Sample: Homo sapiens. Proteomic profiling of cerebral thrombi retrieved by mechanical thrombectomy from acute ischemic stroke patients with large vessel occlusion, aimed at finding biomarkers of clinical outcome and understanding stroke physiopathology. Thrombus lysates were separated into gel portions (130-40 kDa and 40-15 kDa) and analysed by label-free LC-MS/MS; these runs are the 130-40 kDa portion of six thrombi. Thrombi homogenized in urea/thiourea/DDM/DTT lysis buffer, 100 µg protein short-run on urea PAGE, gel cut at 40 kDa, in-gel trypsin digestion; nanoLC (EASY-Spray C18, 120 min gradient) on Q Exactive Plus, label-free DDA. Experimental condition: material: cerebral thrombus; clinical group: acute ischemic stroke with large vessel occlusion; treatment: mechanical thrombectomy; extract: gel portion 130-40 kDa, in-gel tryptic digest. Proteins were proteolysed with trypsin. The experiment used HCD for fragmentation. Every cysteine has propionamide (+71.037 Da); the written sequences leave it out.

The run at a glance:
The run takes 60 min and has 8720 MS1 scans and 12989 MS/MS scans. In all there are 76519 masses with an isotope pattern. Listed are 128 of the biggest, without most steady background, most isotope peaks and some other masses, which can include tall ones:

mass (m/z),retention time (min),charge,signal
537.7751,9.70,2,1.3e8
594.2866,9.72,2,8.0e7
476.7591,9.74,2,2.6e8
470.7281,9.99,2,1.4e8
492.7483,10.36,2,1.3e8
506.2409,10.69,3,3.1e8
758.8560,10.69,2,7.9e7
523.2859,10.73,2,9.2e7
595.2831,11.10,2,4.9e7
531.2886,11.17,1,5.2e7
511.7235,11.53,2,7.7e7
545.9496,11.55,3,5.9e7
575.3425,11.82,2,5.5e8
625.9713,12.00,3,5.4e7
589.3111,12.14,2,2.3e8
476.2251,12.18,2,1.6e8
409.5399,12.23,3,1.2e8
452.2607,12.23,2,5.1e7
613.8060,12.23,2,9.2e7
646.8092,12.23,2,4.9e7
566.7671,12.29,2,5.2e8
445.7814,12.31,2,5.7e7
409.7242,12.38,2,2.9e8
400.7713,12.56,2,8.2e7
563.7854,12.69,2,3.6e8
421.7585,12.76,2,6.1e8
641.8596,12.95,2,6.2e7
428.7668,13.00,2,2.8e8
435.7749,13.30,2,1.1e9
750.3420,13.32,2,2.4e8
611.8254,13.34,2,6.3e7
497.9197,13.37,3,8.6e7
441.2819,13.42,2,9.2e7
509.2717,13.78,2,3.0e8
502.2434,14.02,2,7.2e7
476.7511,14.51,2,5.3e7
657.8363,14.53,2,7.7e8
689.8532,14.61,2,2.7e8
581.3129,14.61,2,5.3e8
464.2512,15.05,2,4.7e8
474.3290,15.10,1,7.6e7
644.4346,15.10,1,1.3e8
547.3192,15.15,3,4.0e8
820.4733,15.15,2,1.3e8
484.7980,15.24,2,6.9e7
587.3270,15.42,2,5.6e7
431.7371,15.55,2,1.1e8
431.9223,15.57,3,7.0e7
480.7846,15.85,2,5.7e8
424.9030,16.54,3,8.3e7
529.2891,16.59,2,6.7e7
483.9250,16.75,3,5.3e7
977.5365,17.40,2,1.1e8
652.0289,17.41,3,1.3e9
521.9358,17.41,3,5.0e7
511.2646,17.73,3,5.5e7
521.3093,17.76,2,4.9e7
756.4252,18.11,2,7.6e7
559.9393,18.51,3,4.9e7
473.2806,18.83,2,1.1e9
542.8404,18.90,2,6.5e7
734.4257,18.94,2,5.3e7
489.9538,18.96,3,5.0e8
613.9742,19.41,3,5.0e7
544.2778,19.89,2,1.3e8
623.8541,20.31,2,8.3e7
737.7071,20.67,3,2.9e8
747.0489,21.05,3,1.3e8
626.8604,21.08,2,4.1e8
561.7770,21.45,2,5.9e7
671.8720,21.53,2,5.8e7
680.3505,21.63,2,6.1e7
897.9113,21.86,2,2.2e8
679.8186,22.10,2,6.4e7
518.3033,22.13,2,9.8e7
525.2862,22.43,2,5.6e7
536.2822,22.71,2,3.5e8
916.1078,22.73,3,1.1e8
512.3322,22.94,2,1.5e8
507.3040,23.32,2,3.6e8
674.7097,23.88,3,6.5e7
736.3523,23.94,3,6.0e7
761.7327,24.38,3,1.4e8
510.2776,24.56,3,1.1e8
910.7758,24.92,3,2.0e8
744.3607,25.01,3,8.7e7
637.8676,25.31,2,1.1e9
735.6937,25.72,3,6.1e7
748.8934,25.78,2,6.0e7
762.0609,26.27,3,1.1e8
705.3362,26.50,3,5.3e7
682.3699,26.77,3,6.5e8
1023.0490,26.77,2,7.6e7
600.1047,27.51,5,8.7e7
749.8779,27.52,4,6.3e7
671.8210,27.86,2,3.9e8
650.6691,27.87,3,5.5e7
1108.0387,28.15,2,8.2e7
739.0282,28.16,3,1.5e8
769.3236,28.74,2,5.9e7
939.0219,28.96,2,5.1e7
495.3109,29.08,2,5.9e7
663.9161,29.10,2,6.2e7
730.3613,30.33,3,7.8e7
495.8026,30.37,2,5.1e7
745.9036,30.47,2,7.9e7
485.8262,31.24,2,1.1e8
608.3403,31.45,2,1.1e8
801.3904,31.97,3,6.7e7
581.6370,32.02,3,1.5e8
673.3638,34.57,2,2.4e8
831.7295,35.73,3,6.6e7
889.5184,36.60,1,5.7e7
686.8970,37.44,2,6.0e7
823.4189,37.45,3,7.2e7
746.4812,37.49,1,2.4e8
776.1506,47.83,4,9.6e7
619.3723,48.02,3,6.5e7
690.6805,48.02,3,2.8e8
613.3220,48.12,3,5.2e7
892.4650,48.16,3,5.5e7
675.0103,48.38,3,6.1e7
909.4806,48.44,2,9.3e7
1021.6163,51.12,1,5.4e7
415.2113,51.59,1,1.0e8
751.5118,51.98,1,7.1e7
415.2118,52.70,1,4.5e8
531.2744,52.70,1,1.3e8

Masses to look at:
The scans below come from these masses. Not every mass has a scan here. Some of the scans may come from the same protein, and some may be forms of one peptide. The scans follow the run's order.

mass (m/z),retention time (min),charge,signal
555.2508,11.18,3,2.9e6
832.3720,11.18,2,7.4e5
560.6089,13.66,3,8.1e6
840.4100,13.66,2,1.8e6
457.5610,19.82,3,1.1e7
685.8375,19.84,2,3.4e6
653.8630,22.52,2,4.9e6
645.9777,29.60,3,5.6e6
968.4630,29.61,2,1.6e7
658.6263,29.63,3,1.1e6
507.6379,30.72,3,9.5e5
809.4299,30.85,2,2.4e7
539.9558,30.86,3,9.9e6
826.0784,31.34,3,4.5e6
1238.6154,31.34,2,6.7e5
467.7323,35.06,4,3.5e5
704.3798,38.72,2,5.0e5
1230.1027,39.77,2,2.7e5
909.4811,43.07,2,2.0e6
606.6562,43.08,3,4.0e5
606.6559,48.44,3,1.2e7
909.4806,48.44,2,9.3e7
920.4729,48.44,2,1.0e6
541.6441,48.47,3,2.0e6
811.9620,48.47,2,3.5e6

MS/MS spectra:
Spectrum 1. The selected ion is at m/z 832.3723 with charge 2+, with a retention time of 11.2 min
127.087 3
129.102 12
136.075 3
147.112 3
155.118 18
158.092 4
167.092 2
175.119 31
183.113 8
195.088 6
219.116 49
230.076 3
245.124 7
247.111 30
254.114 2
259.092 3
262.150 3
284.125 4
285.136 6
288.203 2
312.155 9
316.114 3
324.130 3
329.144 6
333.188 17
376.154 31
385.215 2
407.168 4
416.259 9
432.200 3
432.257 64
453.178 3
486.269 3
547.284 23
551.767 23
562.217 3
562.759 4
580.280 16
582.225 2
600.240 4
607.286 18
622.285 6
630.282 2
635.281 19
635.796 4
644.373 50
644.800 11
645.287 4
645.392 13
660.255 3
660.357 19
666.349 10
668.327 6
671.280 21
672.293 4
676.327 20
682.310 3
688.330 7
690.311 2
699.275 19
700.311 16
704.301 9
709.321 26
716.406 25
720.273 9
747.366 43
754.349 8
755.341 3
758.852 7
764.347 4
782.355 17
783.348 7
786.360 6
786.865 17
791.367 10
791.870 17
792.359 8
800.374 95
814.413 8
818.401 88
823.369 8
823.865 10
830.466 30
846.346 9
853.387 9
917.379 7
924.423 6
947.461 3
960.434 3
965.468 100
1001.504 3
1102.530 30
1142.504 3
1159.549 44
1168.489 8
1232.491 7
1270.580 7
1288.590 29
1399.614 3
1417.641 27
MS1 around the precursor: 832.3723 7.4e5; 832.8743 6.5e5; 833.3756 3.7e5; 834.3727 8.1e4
Assignment: M[+15.9949]VEEGHFAAEDVASR
Certainty: 99%
From: Spectrin alpha chain, erythrocytic 1 (SPTA1, P02549)
Interpreted peaks: 965.468 is y9, 800.374 is p-CH4SO^2+, 818.401 is y8, 432.257 is y4, 219.116 is a2, 1159.549 is y11, 747.366 is y7, 175.119 is y1, 376.154 is b3, 247.111 is b2, 1102.530 is y10, 1288.590 is y12, 1417.641 is y13, 709.321 is y13^2+, 551.767 is y10^2+, 547.284 is y5, 671.280 is a6, 676.327 is y6, 699.275 is b6, 635.281 is b6-CH4SO, 333.188 is y3, 580.280 is y11^2+, 700.311 is y13-H2O^2+, 644.800 is y12^2+, 823.865 is p-NH3^2+, 853.387 is b8-CH4SO, 846.346 is b7, 312.155 is b3-CH4SO, 183.113 is b2-CH4SO, 823.369 is p-H2O^2+, 1168.489 is b11-CH4SO, 917.379 is b8, 1232.491 is b11, 1270.580 is y12-H2O, 758.852 is y14^2+, 245.124 is y2-NH3, 195.088 is int(GH), 924.423 is b9-CH4SO, 285.136 is int(HF), 158.092 is y1-NH3, 635.796 is y12-H2O^2+, 1399.614 is y13-H2O, 316.114 is int(EEG), 262.150 is y2, 947.461 is y9-H2O, 259.092 is int(EE), 324.130 is int(EGH), 562.217 is b5, 167.092 is int(GH-CO)

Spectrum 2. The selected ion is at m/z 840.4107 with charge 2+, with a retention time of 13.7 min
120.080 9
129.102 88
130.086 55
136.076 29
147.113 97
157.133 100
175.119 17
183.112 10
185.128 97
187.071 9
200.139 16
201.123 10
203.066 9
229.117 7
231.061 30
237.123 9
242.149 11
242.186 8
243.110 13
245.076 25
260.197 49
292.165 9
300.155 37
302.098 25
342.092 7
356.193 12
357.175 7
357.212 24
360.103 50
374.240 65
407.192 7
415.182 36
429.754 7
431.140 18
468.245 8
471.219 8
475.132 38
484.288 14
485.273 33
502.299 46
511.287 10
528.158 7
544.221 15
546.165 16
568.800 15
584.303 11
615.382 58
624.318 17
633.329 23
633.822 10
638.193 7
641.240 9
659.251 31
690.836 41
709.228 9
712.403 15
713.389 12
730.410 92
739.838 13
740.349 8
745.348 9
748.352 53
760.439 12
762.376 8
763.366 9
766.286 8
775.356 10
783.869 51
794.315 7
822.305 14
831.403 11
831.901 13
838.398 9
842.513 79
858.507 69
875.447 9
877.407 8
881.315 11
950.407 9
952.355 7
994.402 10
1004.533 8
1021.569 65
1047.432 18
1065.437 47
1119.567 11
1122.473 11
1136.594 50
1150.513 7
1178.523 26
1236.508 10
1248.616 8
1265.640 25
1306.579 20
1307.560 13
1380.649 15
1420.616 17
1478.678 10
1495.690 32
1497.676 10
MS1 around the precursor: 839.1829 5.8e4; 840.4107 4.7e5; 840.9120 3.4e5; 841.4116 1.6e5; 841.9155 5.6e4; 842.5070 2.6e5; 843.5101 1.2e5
Assignment: LADDEDYKDIQNLK
Certainty: 99%
From: Spectrin alpha chain, erythrocytic 1 (SPTA1, P02549)
Interpreted peaks: 157.133 is a2, 147.113 is y1, 185.128 is b2, 730.410 is y6, 129.102 is y1-H2O, 858.507 is y7, 1021.569 is y8, 374.240 is y3, 615.382 is y5, 130.086 is y1-NH3, 748.352 is y12^2+, 783.869 is y13^2+, 360.103 is int(DDE), 1136.594 is y9, 260.197 is y2, 1065.437 is b9, 502.299 is y4, 690.836 is y11^2+, 475.132 is int(DDED), 300.155 is b3, 415.182 is b4, 485.273 is y4-NH3, 1495.690 is y12, 659.251 is b6, 231.061 is int(DD), 136.076 is Imm-Y, 1178.523 is b10, 302.098 is int(ADD), 1265.640 is y10, 245.076 is int(DE), 357.212 is y3-NH3, 633.329 is y10^2+, 1306.579 is b11, 1047.432 is b9-H2O, 431.140 is int(ADDE), 624.318 is y10-H2O^2+, 1420.616 is b12, 568.800 is y9^2+, 712.403 is y6-H2O, 544.221 is b5, 484.288 is y4-H2O, 831.901 is p-NH3^2+, 243.110 is int(QN), 739.838 is y12-NH3^2+, 356.193 is int(IQN), 713.389 is y6-NH3, 242.149 is int(IQ), 831.403 is p-H2O^2+, 1119.567 is y9-NH3, 1478.678 is y12-NH3, 201.123 is int(DI-CO), 511.287 is y8^2+, 775.356 is y13-NH3^2+, 292.165 is int(YK), 203.066 is int(DD-CO), 187.071 is int(AD), 950.407 is b8, 641.240 is b6-H2O, 471.219 is int(DIQN), 1004.533 is y8-NH3, 242.186 is y2-H2O, 1248.616 is y10-NH3, 407.192 is int(DYK), 229.117 is int(DI), 429.754 is y7^2+, 342.092 is int(DDE-H2O), 357.175 is int(DIQ)

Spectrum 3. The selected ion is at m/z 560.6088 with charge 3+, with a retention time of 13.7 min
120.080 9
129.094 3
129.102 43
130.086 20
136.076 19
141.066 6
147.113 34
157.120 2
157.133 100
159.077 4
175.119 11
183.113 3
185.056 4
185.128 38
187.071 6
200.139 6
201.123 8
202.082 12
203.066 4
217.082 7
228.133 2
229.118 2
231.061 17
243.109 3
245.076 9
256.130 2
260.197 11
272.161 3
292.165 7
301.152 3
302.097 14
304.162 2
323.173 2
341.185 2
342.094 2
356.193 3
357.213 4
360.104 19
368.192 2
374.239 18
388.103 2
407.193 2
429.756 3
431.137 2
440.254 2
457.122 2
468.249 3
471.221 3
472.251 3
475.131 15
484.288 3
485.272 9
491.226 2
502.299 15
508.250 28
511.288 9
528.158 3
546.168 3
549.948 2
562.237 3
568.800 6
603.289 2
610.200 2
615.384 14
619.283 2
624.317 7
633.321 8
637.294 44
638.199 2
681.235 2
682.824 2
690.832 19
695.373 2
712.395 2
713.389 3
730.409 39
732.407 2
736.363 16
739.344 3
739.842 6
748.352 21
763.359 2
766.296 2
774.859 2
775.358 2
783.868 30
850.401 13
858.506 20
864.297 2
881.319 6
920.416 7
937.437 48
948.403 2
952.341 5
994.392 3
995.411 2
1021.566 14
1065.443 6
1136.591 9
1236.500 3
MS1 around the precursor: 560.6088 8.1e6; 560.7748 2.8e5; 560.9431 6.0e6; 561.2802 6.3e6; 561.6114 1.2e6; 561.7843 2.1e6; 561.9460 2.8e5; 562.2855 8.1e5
Same neutral mass as scan 2, in a different charge state and at about the same time. The peaks in common include that scan's y8, y8^2+, y9, y9^2+, y10^2+, y11^2+, y12^2+ and y13^2+.
Assignment: LADDEDYKDIQNLK
Certainty: 99%
From: Spectrin alpha chain, erythrocytic 1 (SPTA1, P02549)
Interpreted peaks: 157.133 is a2, 129.102 is y1-H2O, 730.409 is y6, 185.128 is b2, 147.113 is y1, 783.868 is y13^2+, 748.352 is y12^2+, 858.506 is y7, 130.086 is y1-NH3, 136.076 is Imm-Y, 690.832 is y11^2+, 360.104 is int(DDE), 374.239 is y3, 231.061 is int(DD), 475.131 is int(DDED), 502.299 is y4, 302.097 is int(ADD), 1021.566 is y8, 615.384 is y5, 260.197 is y2, 245.076 is int(DE), 485.272 is y4-NH3, 511.288 is y8^2+, 1136.591 is y9, 201.123 is int(DI-CO), 633.321 is y10^2+, 217.082 is int(DE-CO), 292.165 is int(YK), 624.317 is y10-H2O^2+, 568.800 is y9^2+, 187.071 is int(AD), 739.842 is y12-NH3^2+, 1065.443 is b9, 200.139 is int(NL-CO), 357.213 is y3-NH3, 159.077 is int(AD-CO), 203.066 is int(DD-CO), 356.193 is int(IQN), 429.756 is y7^2+, 484.288 is y4-H2O, 272.161 is a3, 471.221 is int(DIQN), 713.389 is y6-NH3, 243.109 is int(QN), 739.344 is y12-H2O^2+, 229.118 is int(DI), 712.395 is y6-H2O, 775.358 is y13-NH3^2+, 407.193 is int(DYK), 342.094 is int(DDE-H2O), 228.133 is int(NL), 774.859 is y13-H2O^2+

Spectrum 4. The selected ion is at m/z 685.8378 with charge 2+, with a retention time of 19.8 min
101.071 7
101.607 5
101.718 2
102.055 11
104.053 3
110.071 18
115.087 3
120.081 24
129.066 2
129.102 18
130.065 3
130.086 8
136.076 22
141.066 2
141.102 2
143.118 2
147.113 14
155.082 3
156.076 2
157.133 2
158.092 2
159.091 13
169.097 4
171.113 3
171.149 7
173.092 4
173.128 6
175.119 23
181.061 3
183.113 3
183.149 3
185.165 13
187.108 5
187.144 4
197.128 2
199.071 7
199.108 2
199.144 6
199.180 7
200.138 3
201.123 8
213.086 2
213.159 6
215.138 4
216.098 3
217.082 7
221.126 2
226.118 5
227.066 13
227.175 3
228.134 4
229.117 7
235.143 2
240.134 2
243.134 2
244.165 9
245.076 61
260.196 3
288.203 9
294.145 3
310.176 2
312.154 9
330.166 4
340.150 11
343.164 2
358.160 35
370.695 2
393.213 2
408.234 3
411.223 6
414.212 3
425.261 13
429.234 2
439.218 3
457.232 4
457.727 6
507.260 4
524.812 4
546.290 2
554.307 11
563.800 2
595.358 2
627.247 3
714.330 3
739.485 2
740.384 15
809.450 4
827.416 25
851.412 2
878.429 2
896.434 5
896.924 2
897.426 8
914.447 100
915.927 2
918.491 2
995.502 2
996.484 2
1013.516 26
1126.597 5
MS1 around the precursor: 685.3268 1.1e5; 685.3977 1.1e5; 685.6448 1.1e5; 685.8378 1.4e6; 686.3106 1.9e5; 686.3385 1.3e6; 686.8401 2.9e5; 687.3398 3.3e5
Assignment: EDLVSSWEHIR
Certainty: 99%
From: Spectrin alpha chain, erythrocytic 1 (SPTA1, P02549)
Interpreted peaks: 914.447 is y7, 245.076 is b2, 358.160 is b3, 1013.516 is y8, 827.416 is y6, 175.119 is y1, 110.071 is Imm-H, 740.384 is y5, 425.261 is y3, 159.091 is Imm-W, 227.066 is b2-H2O, 185.165 is int(LV-CO), 102.055 is a1, 554.307 is y4, 340.150 is b3-H2O, 288.203 is y2, 201.123 is int(DL-CO), 897.426 is y7-NH3, 217.082 is a2, 229.117 is int(DL), 457.727 is y7^2+, 213.159 is int(LV), 896.434 is y7-H2O, 1126.597 is y9, 187.108 is int(VS), 330.166 is a3, 507.260 is y8^2+, 457.232 is b4, 169.097 is int(VS-H2O), 414.212 is y6^2+, 439.218 is b4-H2O, 408.234 is y3-NH3, 996.484 is y8-NH3, 429.234 is a4, 563.800 is y9^2+, 158.092 is y1-NH3, 995.502 is y8-H2O, 370.695 is y5^2+

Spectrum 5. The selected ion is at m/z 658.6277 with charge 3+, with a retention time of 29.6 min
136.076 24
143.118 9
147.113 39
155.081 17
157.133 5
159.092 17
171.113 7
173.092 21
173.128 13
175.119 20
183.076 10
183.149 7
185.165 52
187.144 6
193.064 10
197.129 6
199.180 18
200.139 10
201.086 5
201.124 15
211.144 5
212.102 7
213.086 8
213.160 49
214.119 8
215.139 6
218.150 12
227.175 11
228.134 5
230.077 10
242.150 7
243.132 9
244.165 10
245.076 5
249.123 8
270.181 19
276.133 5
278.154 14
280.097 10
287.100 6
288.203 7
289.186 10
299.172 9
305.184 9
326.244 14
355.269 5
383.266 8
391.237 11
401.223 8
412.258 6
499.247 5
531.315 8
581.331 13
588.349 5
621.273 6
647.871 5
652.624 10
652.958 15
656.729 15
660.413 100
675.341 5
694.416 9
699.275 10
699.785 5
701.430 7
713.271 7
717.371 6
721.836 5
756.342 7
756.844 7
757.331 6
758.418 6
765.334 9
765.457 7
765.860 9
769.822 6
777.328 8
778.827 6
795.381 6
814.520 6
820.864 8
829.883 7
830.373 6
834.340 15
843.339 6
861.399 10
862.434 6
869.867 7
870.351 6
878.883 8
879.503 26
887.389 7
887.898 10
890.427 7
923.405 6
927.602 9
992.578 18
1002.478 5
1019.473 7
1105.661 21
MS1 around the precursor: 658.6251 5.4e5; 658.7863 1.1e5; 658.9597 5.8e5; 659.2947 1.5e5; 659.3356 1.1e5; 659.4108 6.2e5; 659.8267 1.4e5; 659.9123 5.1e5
Assignment: EADESLNFEEQILEAAK plus a potassium ion in place of a proton (+37.956 Da), site not determined
Certainty: 40%
From: Talin-1 (TLN1, Q9Y490), if the peptide is right
Interpreted peaks: 147.113 is y1, 173.092 is a2, 201.124 is y2-NH3, 652.958 is p-NH3^3+, 218.150 is y2, 289.186 is y3, 887.898 is y15^2+ 13C, 183.076 is b2-H2O, 652.624 is p-H2O^3+, 200.139 is y2-H2O, 878.883 is y15-NH3^2+, 531.315 is y5, 829.883 is y14^2+, 756.844 is y13-NH3^2+, 887.389 is y15^2+, 721.836 is y12^2+, 201.086 is b2

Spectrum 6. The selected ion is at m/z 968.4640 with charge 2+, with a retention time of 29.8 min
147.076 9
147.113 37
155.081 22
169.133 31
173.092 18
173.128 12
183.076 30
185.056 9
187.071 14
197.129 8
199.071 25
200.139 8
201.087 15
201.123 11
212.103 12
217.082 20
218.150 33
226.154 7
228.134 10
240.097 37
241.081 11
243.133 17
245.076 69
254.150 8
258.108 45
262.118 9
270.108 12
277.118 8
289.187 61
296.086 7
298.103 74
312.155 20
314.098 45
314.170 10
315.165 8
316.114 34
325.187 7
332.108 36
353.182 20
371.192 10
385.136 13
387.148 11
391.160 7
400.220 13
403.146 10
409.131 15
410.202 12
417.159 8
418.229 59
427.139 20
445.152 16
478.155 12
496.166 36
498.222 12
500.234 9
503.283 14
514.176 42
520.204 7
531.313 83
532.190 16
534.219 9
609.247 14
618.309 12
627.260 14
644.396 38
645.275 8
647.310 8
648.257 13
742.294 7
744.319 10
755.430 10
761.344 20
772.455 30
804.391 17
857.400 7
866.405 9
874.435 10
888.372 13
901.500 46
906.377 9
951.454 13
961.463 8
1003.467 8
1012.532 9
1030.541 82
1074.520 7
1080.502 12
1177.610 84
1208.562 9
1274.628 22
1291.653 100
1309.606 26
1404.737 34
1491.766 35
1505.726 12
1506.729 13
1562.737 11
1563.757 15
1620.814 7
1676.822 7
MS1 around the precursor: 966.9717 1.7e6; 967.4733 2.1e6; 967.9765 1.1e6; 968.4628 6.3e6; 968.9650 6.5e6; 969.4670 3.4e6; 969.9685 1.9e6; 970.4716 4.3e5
Assignment: EADESLNFEEQILEAAK
Certainty: 99%
From: Talin-1 (TLN1, Q9Y490)
Interpreted peaks: 1291.653 is y11, 1177.610 is y10, 531.313 is y5, 1030.541 is y9, 298.103 is b3-H2O, 245.076 is int(DE), 289.187 is y3, 418.229 is y4, 901.500 is y8, 314.098 is int(DES-H2O), 514.176 is b5-H2O, 644.396 is y6, 147.113 is y1, 332.108 is int(DES), 1491.766 is y13, 1404.737 is y12, 316.114 is b3, 218.150 is y2, 183.076 is b2-H2O, 772.455 is y7, 199.071 is int(ES-H2O), 1274.628 is y11-NH3, 217.082 is int(ES), 173.092 is a2, 243.133 is int(LE), 445.152 is b4, 532.190 is b5, 201.087 is b2, 187.071 is int(AD), 627.260 is b6-H2O, 888.372 is b8-H2O, 400.220 is y4-H2O, 387.148 is int(EEQ), 201.123 is y2-NH3, 228.134 is int(LN), 403.146 is int(ADES), 755.430 is y7-NH3, 314.170 is int(LEA), 262.118 is int(NF), 534.219 is int(FEEQ), 906.377 is b8, 500.234 is int(EEQI), 1012.532 is y9-H2O, 315.165 is int(SLN), 200.139 is y2-H2O, 277.118 is int(FE), 645.275 is b6, 417.159 is a4, 742.294 is b7-NH3, 520.204 is int(NFEE), 1620.814 is y14, 391.160 is int(NFE)
Looks chimeric with: EQLGPVTQEFWDNLEK (2+), giving 258.108 is b2, 371.192 is b3, 503.283 is y4, 618.309 is y5, 804.391 is y6, 951.454 is y7, 1080.502 is y8, 1208.562 is y9, 1309.606 is y10, 1505.726 is y12, 1562.737 is y13

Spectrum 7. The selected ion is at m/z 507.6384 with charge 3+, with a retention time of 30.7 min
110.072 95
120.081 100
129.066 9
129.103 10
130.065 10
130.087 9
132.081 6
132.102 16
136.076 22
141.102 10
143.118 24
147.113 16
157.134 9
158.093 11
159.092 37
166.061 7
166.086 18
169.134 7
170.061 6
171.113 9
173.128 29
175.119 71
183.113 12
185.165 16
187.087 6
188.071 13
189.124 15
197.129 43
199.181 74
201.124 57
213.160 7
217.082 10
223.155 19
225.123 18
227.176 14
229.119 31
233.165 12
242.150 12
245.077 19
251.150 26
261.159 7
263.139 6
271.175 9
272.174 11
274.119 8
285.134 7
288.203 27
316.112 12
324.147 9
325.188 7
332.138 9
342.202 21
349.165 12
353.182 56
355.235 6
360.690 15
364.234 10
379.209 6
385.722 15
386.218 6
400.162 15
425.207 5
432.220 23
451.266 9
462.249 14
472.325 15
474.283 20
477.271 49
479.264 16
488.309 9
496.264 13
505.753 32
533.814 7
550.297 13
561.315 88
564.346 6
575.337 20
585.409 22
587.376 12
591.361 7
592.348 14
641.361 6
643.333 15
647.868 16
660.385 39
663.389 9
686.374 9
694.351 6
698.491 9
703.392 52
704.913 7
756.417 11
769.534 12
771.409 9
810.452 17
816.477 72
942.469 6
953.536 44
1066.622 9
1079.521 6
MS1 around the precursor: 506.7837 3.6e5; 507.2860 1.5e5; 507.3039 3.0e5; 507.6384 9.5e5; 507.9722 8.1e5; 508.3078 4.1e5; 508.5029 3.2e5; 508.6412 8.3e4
Assignment: LLDLLHLQLICR
Certainty: 99%
From: Spectrin alpha chain, erythrocytic 1 (SPTA1, P02549)
Interpreted peaks: 110.072 is Imm-H, 199.181 is a2, 816.477 is y6, 175.119 is y1, 703.392 is y5, 477.271 is y7^2+, 953.536 is y7, 342.202 is b3, 575.337 is y4, 479.264 is int(DLLH), 647.868 is y10^2+, 227.176 is b2, 462.249 is y3, 349.165 is y2, 158.093 is y1-NH3, 364.234 is int(LLH), 1066.622 is y8, 332.138 is y2-NH3, 533.814 is y8^2+, 355.235 is int(LQL), 379.209 is int(HLQ)

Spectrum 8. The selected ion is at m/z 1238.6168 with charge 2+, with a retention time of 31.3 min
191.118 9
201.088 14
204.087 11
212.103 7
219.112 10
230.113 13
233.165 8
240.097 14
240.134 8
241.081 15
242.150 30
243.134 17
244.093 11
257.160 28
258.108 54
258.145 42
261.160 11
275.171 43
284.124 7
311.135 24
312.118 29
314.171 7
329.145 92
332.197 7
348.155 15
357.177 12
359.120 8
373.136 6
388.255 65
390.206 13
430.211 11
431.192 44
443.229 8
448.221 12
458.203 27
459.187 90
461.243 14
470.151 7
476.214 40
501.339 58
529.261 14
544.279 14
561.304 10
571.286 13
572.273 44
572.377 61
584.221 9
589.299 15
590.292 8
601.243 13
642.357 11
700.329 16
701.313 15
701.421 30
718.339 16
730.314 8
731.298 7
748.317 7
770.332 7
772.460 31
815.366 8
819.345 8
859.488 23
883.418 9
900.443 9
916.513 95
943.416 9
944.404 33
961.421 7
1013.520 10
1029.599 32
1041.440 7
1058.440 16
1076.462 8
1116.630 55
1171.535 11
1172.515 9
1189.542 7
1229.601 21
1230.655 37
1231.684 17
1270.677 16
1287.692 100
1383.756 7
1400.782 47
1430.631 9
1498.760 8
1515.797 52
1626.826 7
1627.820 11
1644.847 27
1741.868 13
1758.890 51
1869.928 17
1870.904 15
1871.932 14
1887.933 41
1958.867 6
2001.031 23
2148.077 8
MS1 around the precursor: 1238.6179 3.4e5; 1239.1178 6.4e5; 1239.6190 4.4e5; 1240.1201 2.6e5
Assignment: QEAFLENEDLGNSLGSAEALLQK
Certainty: 99%
From: Spectrin alpha chain, erythrocytic 1 (SPTA1, P02549)
Interpreted peaks: 1287.692 is y13, 916.513 is y9, 329.145 is b3, 459.187 is b4-NH3, 388.255 is y3, 572.377 is y5, 501.339 is y4, 1116.630 is y11, 258.108 is b2, 1515.797 is y15, 1758.890 is y17, 1400.782 is y14, 572.273 is b5-NH3, 275.171 is y2, 258.145 is y2-NH3, 1887.933 is y18, 476.214 is b4, 944.404 is b8-NH3, 1029.599 is y10, 772.460 is y7, 701.421 is y6, 242.150 is int(LQ), 312.118 is b3-NH3, 257.160 is y2-H2O, 1644.847 is y16, 458.203 is b4-H2O, 311.135 is b3-H2O, 859.488 is y8, 2001.031 is y19, 1229.601 is p-H2O^2+, 1869.928 is y18-H2O, 243.134 is int(LE), 700.329 is b6-H2O, 1058.440 is b9-H2O, 1270.677 is y13-NH3, 718.339 is b6, 241.081 is b2-NH3, 589.299 is b5, 701.313 is b6-NH3, 1870.904 is y18-NH3, 348.155 is int(EAF), 201.088 is int(EA), 240.097 is b2-H2O, 461.243 is int(EAFL), 390.206 is int(FLE), 230.113 is a2, 571.286 is b5-H2O, 1741.868 is y17-NH3, 357.177 is int(LEN), 448.221 is a4, 244.093 is int(EN), 1627.820 is y16-NH3, 1171.535 is b10-H2O, 261.160 is int(FL), 561.304 is a5, 219.112 is int(AF), 943.416 is b8-H2O, 1172.515 is b10-NH3, 191.118 is int(AF-CO), 815.366 is b7-NH3, 359.120 is int(NED), 1076.462 is b9, 1498.760 is y15-NH3, 233.165 is int(FL-CO), 2148.077 is y20, 332.197 is int(AFL), 1189.542 is b10, 314.171 is int(EAL), 1626.826 is y16-H2O, 1383.756 is y14-NH3, 961.421 is b8, 373.136 is int(ENE), 1958.867 is b19-NH3

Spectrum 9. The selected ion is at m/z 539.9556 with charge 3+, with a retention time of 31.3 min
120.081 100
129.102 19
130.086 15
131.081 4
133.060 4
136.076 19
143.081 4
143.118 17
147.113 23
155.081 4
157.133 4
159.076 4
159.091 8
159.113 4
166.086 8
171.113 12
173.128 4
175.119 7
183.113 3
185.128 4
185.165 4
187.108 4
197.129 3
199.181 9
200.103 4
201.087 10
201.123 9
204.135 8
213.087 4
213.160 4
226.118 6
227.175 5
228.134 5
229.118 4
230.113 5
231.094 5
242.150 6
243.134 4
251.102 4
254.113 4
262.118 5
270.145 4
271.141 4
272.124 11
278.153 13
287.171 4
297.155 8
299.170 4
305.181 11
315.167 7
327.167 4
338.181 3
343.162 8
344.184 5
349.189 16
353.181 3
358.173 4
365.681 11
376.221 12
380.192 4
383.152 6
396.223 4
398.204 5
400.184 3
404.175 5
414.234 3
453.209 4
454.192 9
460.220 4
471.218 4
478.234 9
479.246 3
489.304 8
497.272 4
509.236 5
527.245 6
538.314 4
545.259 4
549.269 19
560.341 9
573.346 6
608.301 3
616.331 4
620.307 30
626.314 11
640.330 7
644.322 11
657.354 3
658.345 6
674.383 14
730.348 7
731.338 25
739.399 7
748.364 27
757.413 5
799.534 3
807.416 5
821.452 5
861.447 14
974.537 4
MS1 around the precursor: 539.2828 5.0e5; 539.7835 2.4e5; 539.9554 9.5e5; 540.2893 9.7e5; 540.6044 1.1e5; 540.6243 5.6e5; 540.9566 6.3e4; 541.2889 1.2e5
Assignment: VAGSVTELIQAAEAMK
Certainty: 99%
From: Talin-1 (TLN1, Q9Y490)
Interpreted peaks: 620.307 is y6, 748.364 is y7, 731.338 is y7-NH3, 147.113 is y1, 129.102 is y1-H2O, 549.269 is y5, 143.118 is a2, 349.189 is y3, 130.086 is y1-NH3, 861.447 is y8, 278.153 is y2, 171.113 is b2, 644.322 is b7, 272.124 is int(AAE), 365.681 is y7-H2O^2+, 626.314 is b7-H2O, 478.234 is y4, 343.162 is int(AAEA), 297.155 is b4-H2O, 730.348 is y7-H2O, 739.399 is b8-H2O, 315.167 is b4, 757.413 is b8, 344.184 is int(TEL), 228.134 is b3, 460.220 is y4-H2O, 497.272 is b6-H2O, 287.171 is a4, 396.223 is b5-H2O, 254.113 is int(AAE-H2O), 616.331 is a7, 271.141 is int(QAA), 974.537 is y9, 414.234 is b5, 400.184 is int(QAAE)

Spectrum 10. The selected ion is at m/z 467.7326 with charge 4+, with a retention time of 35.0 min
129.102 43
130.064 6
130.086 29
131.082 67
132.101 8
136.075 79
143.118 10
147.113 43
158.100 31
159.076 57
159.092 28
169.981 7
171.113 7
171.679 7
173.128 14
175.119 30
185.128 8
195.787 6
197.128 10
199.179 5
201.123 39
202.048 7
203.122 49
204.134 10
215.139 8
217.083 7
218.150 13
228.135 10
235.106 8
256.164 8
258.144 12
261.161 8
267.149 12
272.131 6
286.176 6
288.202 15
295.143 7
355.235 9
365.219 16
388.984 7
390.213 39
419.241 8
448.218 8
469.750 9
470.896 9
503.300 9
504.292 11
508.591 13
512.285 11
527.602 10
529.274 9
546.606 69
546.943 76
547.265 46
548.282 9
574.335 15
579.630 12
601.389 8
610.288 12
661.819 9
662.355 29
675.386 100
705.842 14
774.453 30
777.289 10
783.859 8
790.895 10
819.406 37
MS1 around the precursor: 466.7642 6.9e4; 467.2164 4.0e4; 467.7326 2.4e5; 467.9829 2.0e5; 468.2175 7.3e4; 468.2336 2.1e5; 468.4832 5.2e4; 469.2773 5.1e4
Assignment: MVGGIAQIIAAQEEMLR and a calcium ion in place of two protons (+37.947 Da), position not fixed by the fragments
Certainty: 40%
From: Talin-1 (TLN1, Q9Y490), if the peptide is right
Interpreted peaks: 203.122 is a2, 819.406 is y15^2+, 175.119 is y1, 288.202 is y2, 705.842 is y12^2+, 790.895 is y14^2+, 529.274 is b6, 661.819 is y11-NH3^2+, 548.282 is y4, 419.241 is y3

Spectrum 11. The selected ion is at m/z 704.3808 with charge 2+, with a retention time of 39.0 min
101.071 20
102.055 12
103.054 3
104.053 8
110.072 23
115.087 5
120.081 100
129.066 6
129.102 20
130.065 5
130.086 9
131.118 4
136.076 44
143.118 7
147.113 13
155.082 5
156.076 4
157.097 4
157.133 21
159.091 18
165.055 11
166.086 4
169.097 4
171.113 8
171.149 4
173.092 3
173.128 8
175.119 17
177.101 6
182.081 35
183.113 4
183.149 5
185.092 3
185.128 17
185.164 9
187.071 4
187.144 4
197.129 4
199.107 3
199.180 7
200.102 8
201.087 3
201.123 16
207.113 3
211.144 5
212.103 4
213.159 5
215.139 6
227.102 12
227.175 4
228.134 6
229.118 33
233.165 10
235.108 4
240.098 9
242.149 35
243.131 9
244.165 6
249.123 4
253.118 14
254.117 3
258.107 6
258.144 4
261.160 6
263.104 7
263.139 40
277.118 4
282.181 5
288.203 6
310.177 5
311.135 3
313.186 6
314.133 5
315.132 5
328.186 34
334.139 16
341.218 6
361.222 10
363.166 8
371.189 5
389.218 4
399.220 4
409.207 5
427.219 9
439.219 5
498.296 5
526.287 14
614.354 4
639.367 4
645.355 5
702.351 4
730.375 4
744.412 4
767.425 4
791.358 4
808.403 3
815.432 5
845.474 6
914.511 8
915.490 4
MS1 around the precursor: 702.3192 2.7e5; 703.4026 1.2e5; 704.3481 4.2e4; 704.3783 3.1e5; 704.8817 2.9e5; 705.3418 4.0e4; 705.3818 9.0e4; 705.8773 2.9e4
Assignment: ALGFPESLVIQAY
Certainty: 90%
From: UV excision repair protein RAD23 homolog A (RAD23A, P54725)
Interpreted peaks: 120.081 is Imm-F, 136.076 is Imm-Y, 182.081 is y1, 242.149 is b3, 157.133 is a2, 101.071 is Imm-Q, 185.128 is b2, 253.118 is y2, 526.287 is int(PESLV), 102.055 is Imm-E, 361.222 is a4, 427.219 is int(PESL), 363.166 is y3-H2O, 341.218 is int(VIQ), 313.186 is int(IQA), 815.432 is b8, 314.133 is int(PES), 389.218 is b4, 702.351 is b7, 235.108 is y2-H2O, 639.367 is int(PESLVI)

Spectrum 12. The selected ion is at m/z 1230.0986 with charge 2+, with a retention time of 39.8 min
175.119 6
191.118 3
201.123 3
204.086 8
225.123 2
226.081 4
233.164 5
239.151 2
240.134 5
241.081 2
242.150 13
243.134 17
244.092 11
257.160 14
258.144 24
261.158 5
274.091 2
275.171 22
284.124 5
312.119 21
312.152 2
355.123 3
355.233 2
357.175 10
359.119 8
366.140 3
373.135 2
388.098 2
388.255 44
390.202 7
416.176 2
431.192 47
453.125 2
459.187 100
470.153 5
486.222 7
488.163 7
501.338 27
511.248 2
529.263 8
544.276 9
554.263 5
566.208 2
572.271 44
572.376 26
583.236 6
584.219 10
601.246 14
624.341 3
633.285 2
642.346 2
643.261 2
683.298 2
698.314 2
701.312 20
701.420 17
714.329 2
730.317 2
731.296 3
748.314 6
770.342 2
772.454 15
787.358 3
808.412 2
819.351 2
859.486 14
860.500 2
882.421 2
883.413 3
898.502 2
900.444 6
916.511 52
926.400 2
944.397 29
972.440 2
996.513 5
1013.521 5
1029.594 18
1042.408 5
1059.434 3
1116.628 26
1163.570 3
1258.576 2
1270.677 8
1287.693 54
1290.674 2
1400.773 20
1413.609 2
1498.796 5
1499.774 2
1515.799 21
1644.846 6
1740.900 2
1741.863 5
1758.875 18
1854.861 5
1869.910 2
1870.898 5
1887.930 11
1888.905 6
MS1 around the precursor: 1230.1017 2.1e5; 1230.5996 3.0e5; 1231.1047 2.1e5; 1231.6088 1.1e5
Compared with scan 8, the neutral mass is about 17.04 Da lighter. Recurring here: scan 8's y10, y11, y13, y14, y15, y16, y17 and y18. Moved by the same mass: that scan's b4 to 459.187, b5 to 572.271, b6 to 701.312, b8 to 944.397, b9 to 1059.434.
Assignment: [-17.0265]-QEAFLENEDLGNSLGSAEALLQK
Certainty: 99%
From: Spectrin alpha chain, erythrocytic 1 (SPTA1, P02549)
Interpreted peaks: 459.187 is b4, 1287.693 is y13, 916.511 is y9, 431.192 is a4, 572.271 is b5, 388.255 is y3, 944.397 is b8, 501.338 is y4, 1116.628 is y11, 572.376 is y5, 258.144 is y2-NH3, 275.171 is y2, 312.119 is b3, 1515.799 is y15, 701.312 is b6, 1400.773 is y14, 1758.875 is y17, 1029.594 is y10, 701.420 is y6, 243.134 is int(LE), 772.454 is y7, 257.160 is y2-H2O, 859.486 is y8, 242.150 is int(LQ), 244.092 is int(EN), 1887.930 is y18, 357.175 is int(LEN), 544.276 is a5, 359.119 is int(NED), 390.202 is int(FLE), 486.222 is int(LENE), 488.163 is int(ENED), 1644.846 is y16, 1741.863 is y17-NH3, 284.124 is a3, 261.158 is int(FL), 233.164 is int(FL-CO), 1870.898 is y18-NH3, 554.263 is b5-H2O, 1042.408 is b9-NH3, 226.081 is int(EN-H2O), 355.123 is int(ENE-H2O), 201.123 is int(SL), 1059.434 is b9, 1869.910 is y18-H2O, 373.135 is int(ENE), 225.123 is int(LE-H2O), 355.233 is int(LLQ), 683.298 is b6-H2O, 241.081 is b2, 898.502 is y9-H2O

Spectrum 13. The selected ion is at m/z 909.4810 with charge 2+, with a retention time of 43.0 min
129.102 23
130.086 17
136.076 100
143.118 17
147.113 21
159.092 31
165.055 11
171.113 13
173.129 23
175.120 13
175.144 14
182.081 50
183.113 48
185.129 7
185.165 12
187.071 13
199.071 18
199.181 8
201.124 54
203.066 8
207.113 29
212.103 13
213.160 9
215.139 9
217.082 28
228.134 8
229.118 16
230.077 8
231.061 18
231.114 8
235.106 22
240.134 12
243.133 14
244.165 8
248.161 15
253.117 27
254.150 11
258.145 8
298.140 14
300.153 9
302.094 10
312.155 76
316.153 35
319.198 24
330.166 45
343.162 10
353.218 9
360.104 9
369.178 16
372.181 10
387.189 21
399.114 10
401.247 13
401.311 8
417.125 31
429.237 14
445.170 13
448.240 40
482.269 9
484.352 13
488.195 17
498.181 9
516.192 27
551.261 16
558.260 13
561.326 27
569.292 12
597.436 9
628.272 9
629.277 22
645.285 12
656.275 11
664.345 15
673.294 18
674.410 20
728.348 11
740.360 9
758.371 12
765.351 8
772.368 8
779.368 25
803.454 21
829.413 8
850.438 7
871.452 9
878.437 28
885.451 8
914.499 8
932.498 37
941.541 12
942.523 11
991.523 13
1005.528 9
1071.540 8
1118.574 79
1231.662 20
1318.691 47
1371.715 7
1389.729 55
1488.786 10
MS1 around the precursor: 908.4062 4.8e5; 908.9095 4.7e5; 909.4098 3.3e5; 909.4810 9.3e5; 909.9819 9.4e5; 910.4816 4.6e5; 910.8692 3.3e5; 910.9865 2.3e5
Assignment: LSEVASLWEELLEATK
Certainty: 99%
From: Spectrin alpha chain, erythrocytic 1 (SPTA1, P02549)
Interpreted peaks: 1118.574 is y9, 312.155 is b3-H2O, 1389.729 is y12, 201.124 is b2, 183.113 is b2-H2O, 1318.691 is y11, 330.166 is b3, 448.240 is y4, 932.498 is y8, 316.153 is int(SEV), 159.092 is Imm-W, 561.326 is y5, 319.198 is y3, 129.102 is y1-H2O, 173.129 is a2, 387.189 is int(SEVA), 147.113 is y1, 803.454 is y7, 1231.662 is y10, 674.410 is y6, 130.086 is y1-NH3, 248.161 is y2, 429.237 is b4, 298.140 is int(SEV-H2O), 558.260 is int(LWEE), 445.170 is int(WEE), 569.292 is b6-H2O, 240.134 is int(VAS-H2O), 1488.786 is y13, 300.153 is int(EVA), 258.145 is int(VAS), 1371.715 is y12-H2O

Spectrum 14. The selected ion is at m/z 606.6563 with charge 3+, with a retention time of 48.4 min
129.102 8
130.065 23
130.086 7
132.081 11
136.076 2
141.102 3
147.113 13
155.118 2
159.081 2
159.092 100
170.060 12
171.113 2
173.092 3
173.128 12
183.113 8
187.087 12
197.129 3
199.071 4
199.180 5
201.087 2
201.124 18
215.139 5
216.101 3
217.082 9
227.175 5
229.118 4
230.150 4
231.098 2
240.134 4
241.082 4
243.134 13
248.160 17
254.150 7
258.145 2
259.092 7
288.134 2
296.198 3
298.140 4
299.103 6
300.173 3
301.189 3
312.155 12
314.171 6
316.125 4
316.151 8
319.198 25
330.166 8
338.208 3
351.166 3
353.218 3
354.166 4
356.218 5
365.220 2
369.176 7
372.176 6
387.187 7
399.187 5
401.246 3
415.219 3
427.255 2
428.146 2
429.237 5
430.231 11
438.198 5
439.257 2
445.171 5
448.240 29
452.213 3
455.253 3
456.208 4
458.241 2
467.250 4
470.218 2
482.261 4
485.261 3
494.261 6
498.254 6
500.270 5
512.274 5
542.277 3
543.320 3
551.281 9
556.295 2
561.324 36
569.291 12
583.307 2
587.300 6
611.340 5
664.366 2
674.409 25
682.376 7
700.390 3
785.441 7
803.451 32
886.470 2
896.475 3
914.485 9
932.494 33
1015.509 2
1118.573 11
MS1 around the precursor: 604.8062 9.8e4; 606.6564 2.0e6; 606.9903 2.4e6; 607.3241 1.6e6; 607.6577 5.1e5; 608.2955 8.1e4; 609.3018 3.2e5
The same neutral mass as scan 13, at another charge, but 5 min later. The peaks in common include scan 13's y2, y3, y4, y5, y6, y7, y8 and y9.
Assignment: LSEVASLWEELLEATK
Certainty: 99%
From: Spectrin alpha chain, erythrocytic 1 (SPTA1, P02549)
Interpreted peaks: 159.092 is Imm-W, 561.324 is y5, 932.494 is y8, 803.451 is y7, 448.240 is y4, 674.409 is y6, 319.198 is y3, 201.124 is b2, 248.160 is y2, 147.113 is y1, 243.134 is int(EL), 312.155 is b3-H2O, 173.128 is a2, 569.291 is b6-H2O, 1118.573 is y9, 430.231 is y4-H2O, 551.281 is y9-NH3^2+, 217.082 is int(SE), 914.485 is y8-H2O, 129.102 is y1-H2O, 183.113 is b2-H2O, 316.151 is int(SEV), 330.166 is b3, 785.441 is y7-H2O, 259.092 is int(EE), 387.187 is int(SEVA), 130.086 is y1-NH3, 682.376 is b7-H2O, 372.176 is int(EEL), 587.300 is b6, 314.171 is int(LEA), 215.139 is int(EL-CO), 227.175 is int(LL), 429.237 is b4, 199.180 is int(LL-CO), 356.218 is int(ELL), 500.270 is b5, 445.171 is int(WEE), 199.071 is int(SE-H2O), 241.082 is int(EE-H2O), 354.166 is int(EEL-H2O), 230.150 is y2-H2O, 229.118 is int(EV), 240.134 is int(VAS-H2O), 298.140 is int(SEV-H2O), 482.261 is b5-H2O, 300.173 is int(LW), 485.261 is int(EELL), 173.092 is int(AT), 301.189 is y3-H2O, 415.219 is int(LEAT), 338.208 is int(ELL-H2O), 700.390 is b7, 543.320 is y5-H2O, 201.087 is int(EA), 171.113 is int(VA), 886.470 is b8, 427.255 is int(LLEA), 458.241 is y8-NH3^2+, 258.145 is int(VAS), 231.098 is int(EE-CO), 1015.509 is b9

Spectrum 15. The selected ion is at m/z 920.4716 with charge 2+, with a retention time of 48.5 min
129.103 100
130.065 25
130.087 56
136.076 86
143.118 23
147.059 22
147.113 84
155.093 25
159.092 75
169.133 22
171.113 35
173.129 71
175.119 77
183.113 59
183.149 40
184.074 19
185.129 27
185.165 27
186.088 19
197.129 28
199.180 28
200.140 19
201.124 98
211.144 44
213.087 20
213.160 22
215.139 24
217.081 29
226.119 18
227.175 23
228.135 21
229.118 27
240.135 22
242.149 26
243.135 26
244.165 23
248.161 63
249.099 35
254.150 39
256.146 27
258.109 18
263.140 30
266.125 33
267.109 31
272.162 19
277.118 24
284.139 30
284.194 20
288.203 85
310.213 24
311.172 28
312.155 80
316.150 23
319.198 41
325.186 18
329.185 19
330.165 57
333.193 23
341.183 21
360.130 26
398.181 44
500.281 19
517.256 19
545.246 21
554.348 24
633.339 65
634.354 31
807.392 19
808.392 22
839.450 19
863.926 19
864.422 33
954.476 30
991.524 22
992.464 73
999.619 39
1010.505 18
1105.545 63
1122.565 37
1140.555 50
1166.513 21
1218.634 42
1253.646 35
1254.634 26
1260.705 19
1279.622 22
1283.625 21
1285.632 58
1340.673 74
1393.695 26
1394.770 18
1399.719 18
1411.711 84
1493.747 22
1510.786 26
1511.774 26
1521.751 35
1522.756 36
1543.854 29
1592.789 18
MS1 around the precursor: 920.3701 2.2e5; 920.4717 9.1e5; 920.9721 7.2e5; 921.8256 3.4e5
Relative to scan 13, the neutral mass is about 21.98 Da heavier. The peaks in common include scan 13's b2, b3, y1, y2 and y3. Moved by the same mass: that scan's y8 to 954.476, y9 to 1140.555, y10 to 1253.646, y11 to 1340.673, y12 to 1411.711.
Assignment: LSEVASLWEELLEATK, carrying a sodium ion in place of a proton (+21.982 Da) at an undetermined site
Certainty: 90%
From: Spectrin alpha chain, erythrocytic 1 (SPTA1, P02549)
Interpreted peaks: 129.103 is y1-H2O, 201.124 is b2, 147.113 is y1, 1411.711 is y12, 312.155 is b3-H2O, 159.092 is Imm-W, 1340.673 is y11, 173.129 is a2, 248.161 is y2, 183.113 is b2-H2O, 330.165 is b3, 130.087 is y1-NH3, 1140.555 is y9, 319.198 is y3, 254.150 is int(ASL-H2O), 1522.756 is b13 13C, 1253.646 is y10, 1521.751 is b13, 864.422 is y15^2+ 13C, 954.476 is y8, 1393.695 is y12-H2O, 1510.786 is y13, 316.150 is int(SEV), 1279.622 is b11, 1493.747 is y13-NH3, 272.162 is int(ASL), 863.926 is y15^2+, 1592.789 is b14

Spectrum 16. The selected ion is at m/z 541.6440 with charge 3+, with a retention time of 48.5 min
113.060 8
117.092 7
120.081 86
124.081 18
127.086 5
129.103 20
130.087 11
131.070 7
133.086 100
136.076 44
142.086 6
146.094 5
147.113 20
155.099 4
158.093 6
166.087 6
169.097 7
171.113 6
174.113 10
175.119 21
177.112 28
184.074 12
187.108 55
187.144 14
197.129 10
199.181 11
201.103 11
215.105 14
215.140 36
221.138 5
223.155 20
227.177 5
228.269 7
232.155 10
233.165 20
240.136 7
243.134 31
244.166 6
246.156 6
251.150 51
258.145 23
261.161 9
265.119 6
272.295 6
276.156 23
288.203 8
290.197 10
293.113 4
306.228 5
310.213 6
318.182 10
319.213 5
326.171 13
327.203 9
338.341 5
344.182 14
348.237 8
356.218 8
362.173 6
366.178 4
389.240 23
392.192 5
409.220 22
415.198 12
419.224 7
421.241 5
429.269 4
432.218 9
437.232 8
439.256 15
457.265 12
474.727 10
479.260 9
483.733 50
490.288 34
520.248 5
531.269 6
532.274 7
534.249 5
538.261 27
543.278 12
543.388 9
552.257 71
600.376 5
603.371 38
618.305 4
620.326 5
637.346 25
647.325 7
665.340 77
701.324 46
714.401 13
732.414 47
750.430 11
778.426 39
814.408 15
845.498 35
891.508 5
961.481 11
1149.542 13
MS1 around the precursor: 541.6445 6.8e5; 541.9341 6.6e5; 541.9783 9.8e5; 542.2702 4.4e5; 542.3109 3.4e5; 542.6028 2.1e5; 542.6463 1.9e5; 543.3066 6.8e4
Assignment: HLWDLLLELTLEK
Certainty: 99%
From: Spectrin alpha chain, erythrocytic 1 (SPTA1, P02549)
Interpreted peaks: 665.340 is b5, 552.257 is b4, 251.150 is b2, 732.414 is y6, 778.426 is b6, 603.371 is y5, 845.498 is y7, 490.288 is y4, 637.346 is a5, 258.145 is y2-H2O, 276.156 is y2, 389.240 is y3, 223.155 is a2, 147.113 is y1, 129.103 is y1-H2O, 344.182 is int(ELT), 326.171 is int(ELT-H2O), 714.401 is y6-H2O, 415.198 is int(LWD), 457.265 is int(LELT), 750.430 is a6, 130.087 is y1-NH3, 437.232 is b3, 356.218 is int(LLE), 647.325 is b5-H2O, 534.249 is b4-H2O, 891.508 is b7

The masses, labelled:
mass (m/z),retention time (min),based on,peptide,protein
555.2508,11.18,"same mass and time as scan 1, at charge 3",M[+15.9949]VEEGHFAAEDVASR,SPTA1
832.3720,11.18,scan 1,M[+15.9949]VEEGHFAAEDVASR,SPTA1
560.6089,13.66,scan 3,LADDEDYKDIQNLK,SPTA1
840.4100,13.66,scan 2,LADDEDYKDIQNLK,SPTA1
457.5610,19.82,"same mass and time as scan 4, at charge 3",EDLVSSWEHIR,SPTA1
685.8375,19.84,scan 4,EDLVSSWEHIR,SPTA1
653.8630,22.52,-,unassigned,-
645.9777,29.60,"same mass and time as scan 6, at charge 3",EADESLNFEEQILEAAK,TLN1
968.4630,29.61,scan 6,EADESLNFEEQILEAAK,TLN1
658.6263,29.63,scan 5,"EADESLNFEEQILEAAK and a potassium ion in place of a proton (+37.956 Da), position not fixed by the fragments (only a guess)","TLN1, if the peptide is right"
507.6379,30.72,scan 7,LLDLLHLQLICR,SPTA1
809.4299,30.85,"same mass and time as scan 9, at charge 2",VAGSVTELIQAAEAMK,TLN1
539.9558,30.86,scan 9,VAGSVTELIQAAEAMK,TLN1
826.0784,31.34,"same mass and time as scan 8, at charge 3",QEAFLENEDLGNSLGSAEALLQK,SPTA1
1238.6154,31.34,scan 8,QEAFLENEDLGNSLGSAEALLQK,SPTA1
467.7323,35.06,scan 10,MVGGIAQIIAAQEEMLR with a calcium ion in place of two protons (+37.947 Da) (unlocalised) (only a guess),"TLN1, if the peptide is right"
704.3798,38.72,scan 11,ALGFPESLVIQAY,RAD23A
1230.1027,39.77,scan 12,[-17.0265]-QEAFLENEDLGNSLGSAEALLQK,SPTA1
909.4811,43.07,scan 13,LSEVASLWEELLEATK,SPTA1
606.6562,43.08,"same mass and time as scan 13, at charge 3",LSEVASLWEELLEATK,SPTA1
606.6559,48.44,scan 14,LSEVASLWEELLEATK,SPTA1
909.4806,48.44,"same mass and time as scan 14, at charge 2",LSEVASLWEELLEATK,SPTA1
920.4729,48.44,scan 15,LSEVASLWEELLEATK + a sodium ion in place of a proton (+21.982 Da) (site open),SPTA1
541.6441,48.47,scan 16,HLWDLLLELTLEK,SPTA1
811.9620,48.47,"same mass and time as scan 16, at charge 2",HLWDLLLELTLEK,SPTA1

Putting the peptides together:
- Scans 1, 2, 3, 4, 7, 8, 12, 13, 14, 15 and 16: 7 peptides of Spectrin alpha chain, erythrocytic 1 (SPTA1, P02549). These scans cover residues 138-150, 346-356, 495-517, 604-617, 662-677, 789-800 and 859-873 of its 2419 residues.
- Scans 6 and 9: 2 peptides of Talin-1 (TLN1, Q9Y490). These scans cover residues 2276-2291 and 2334-2350 of its 2541 residues. Scans 5 and 10 may belong here too.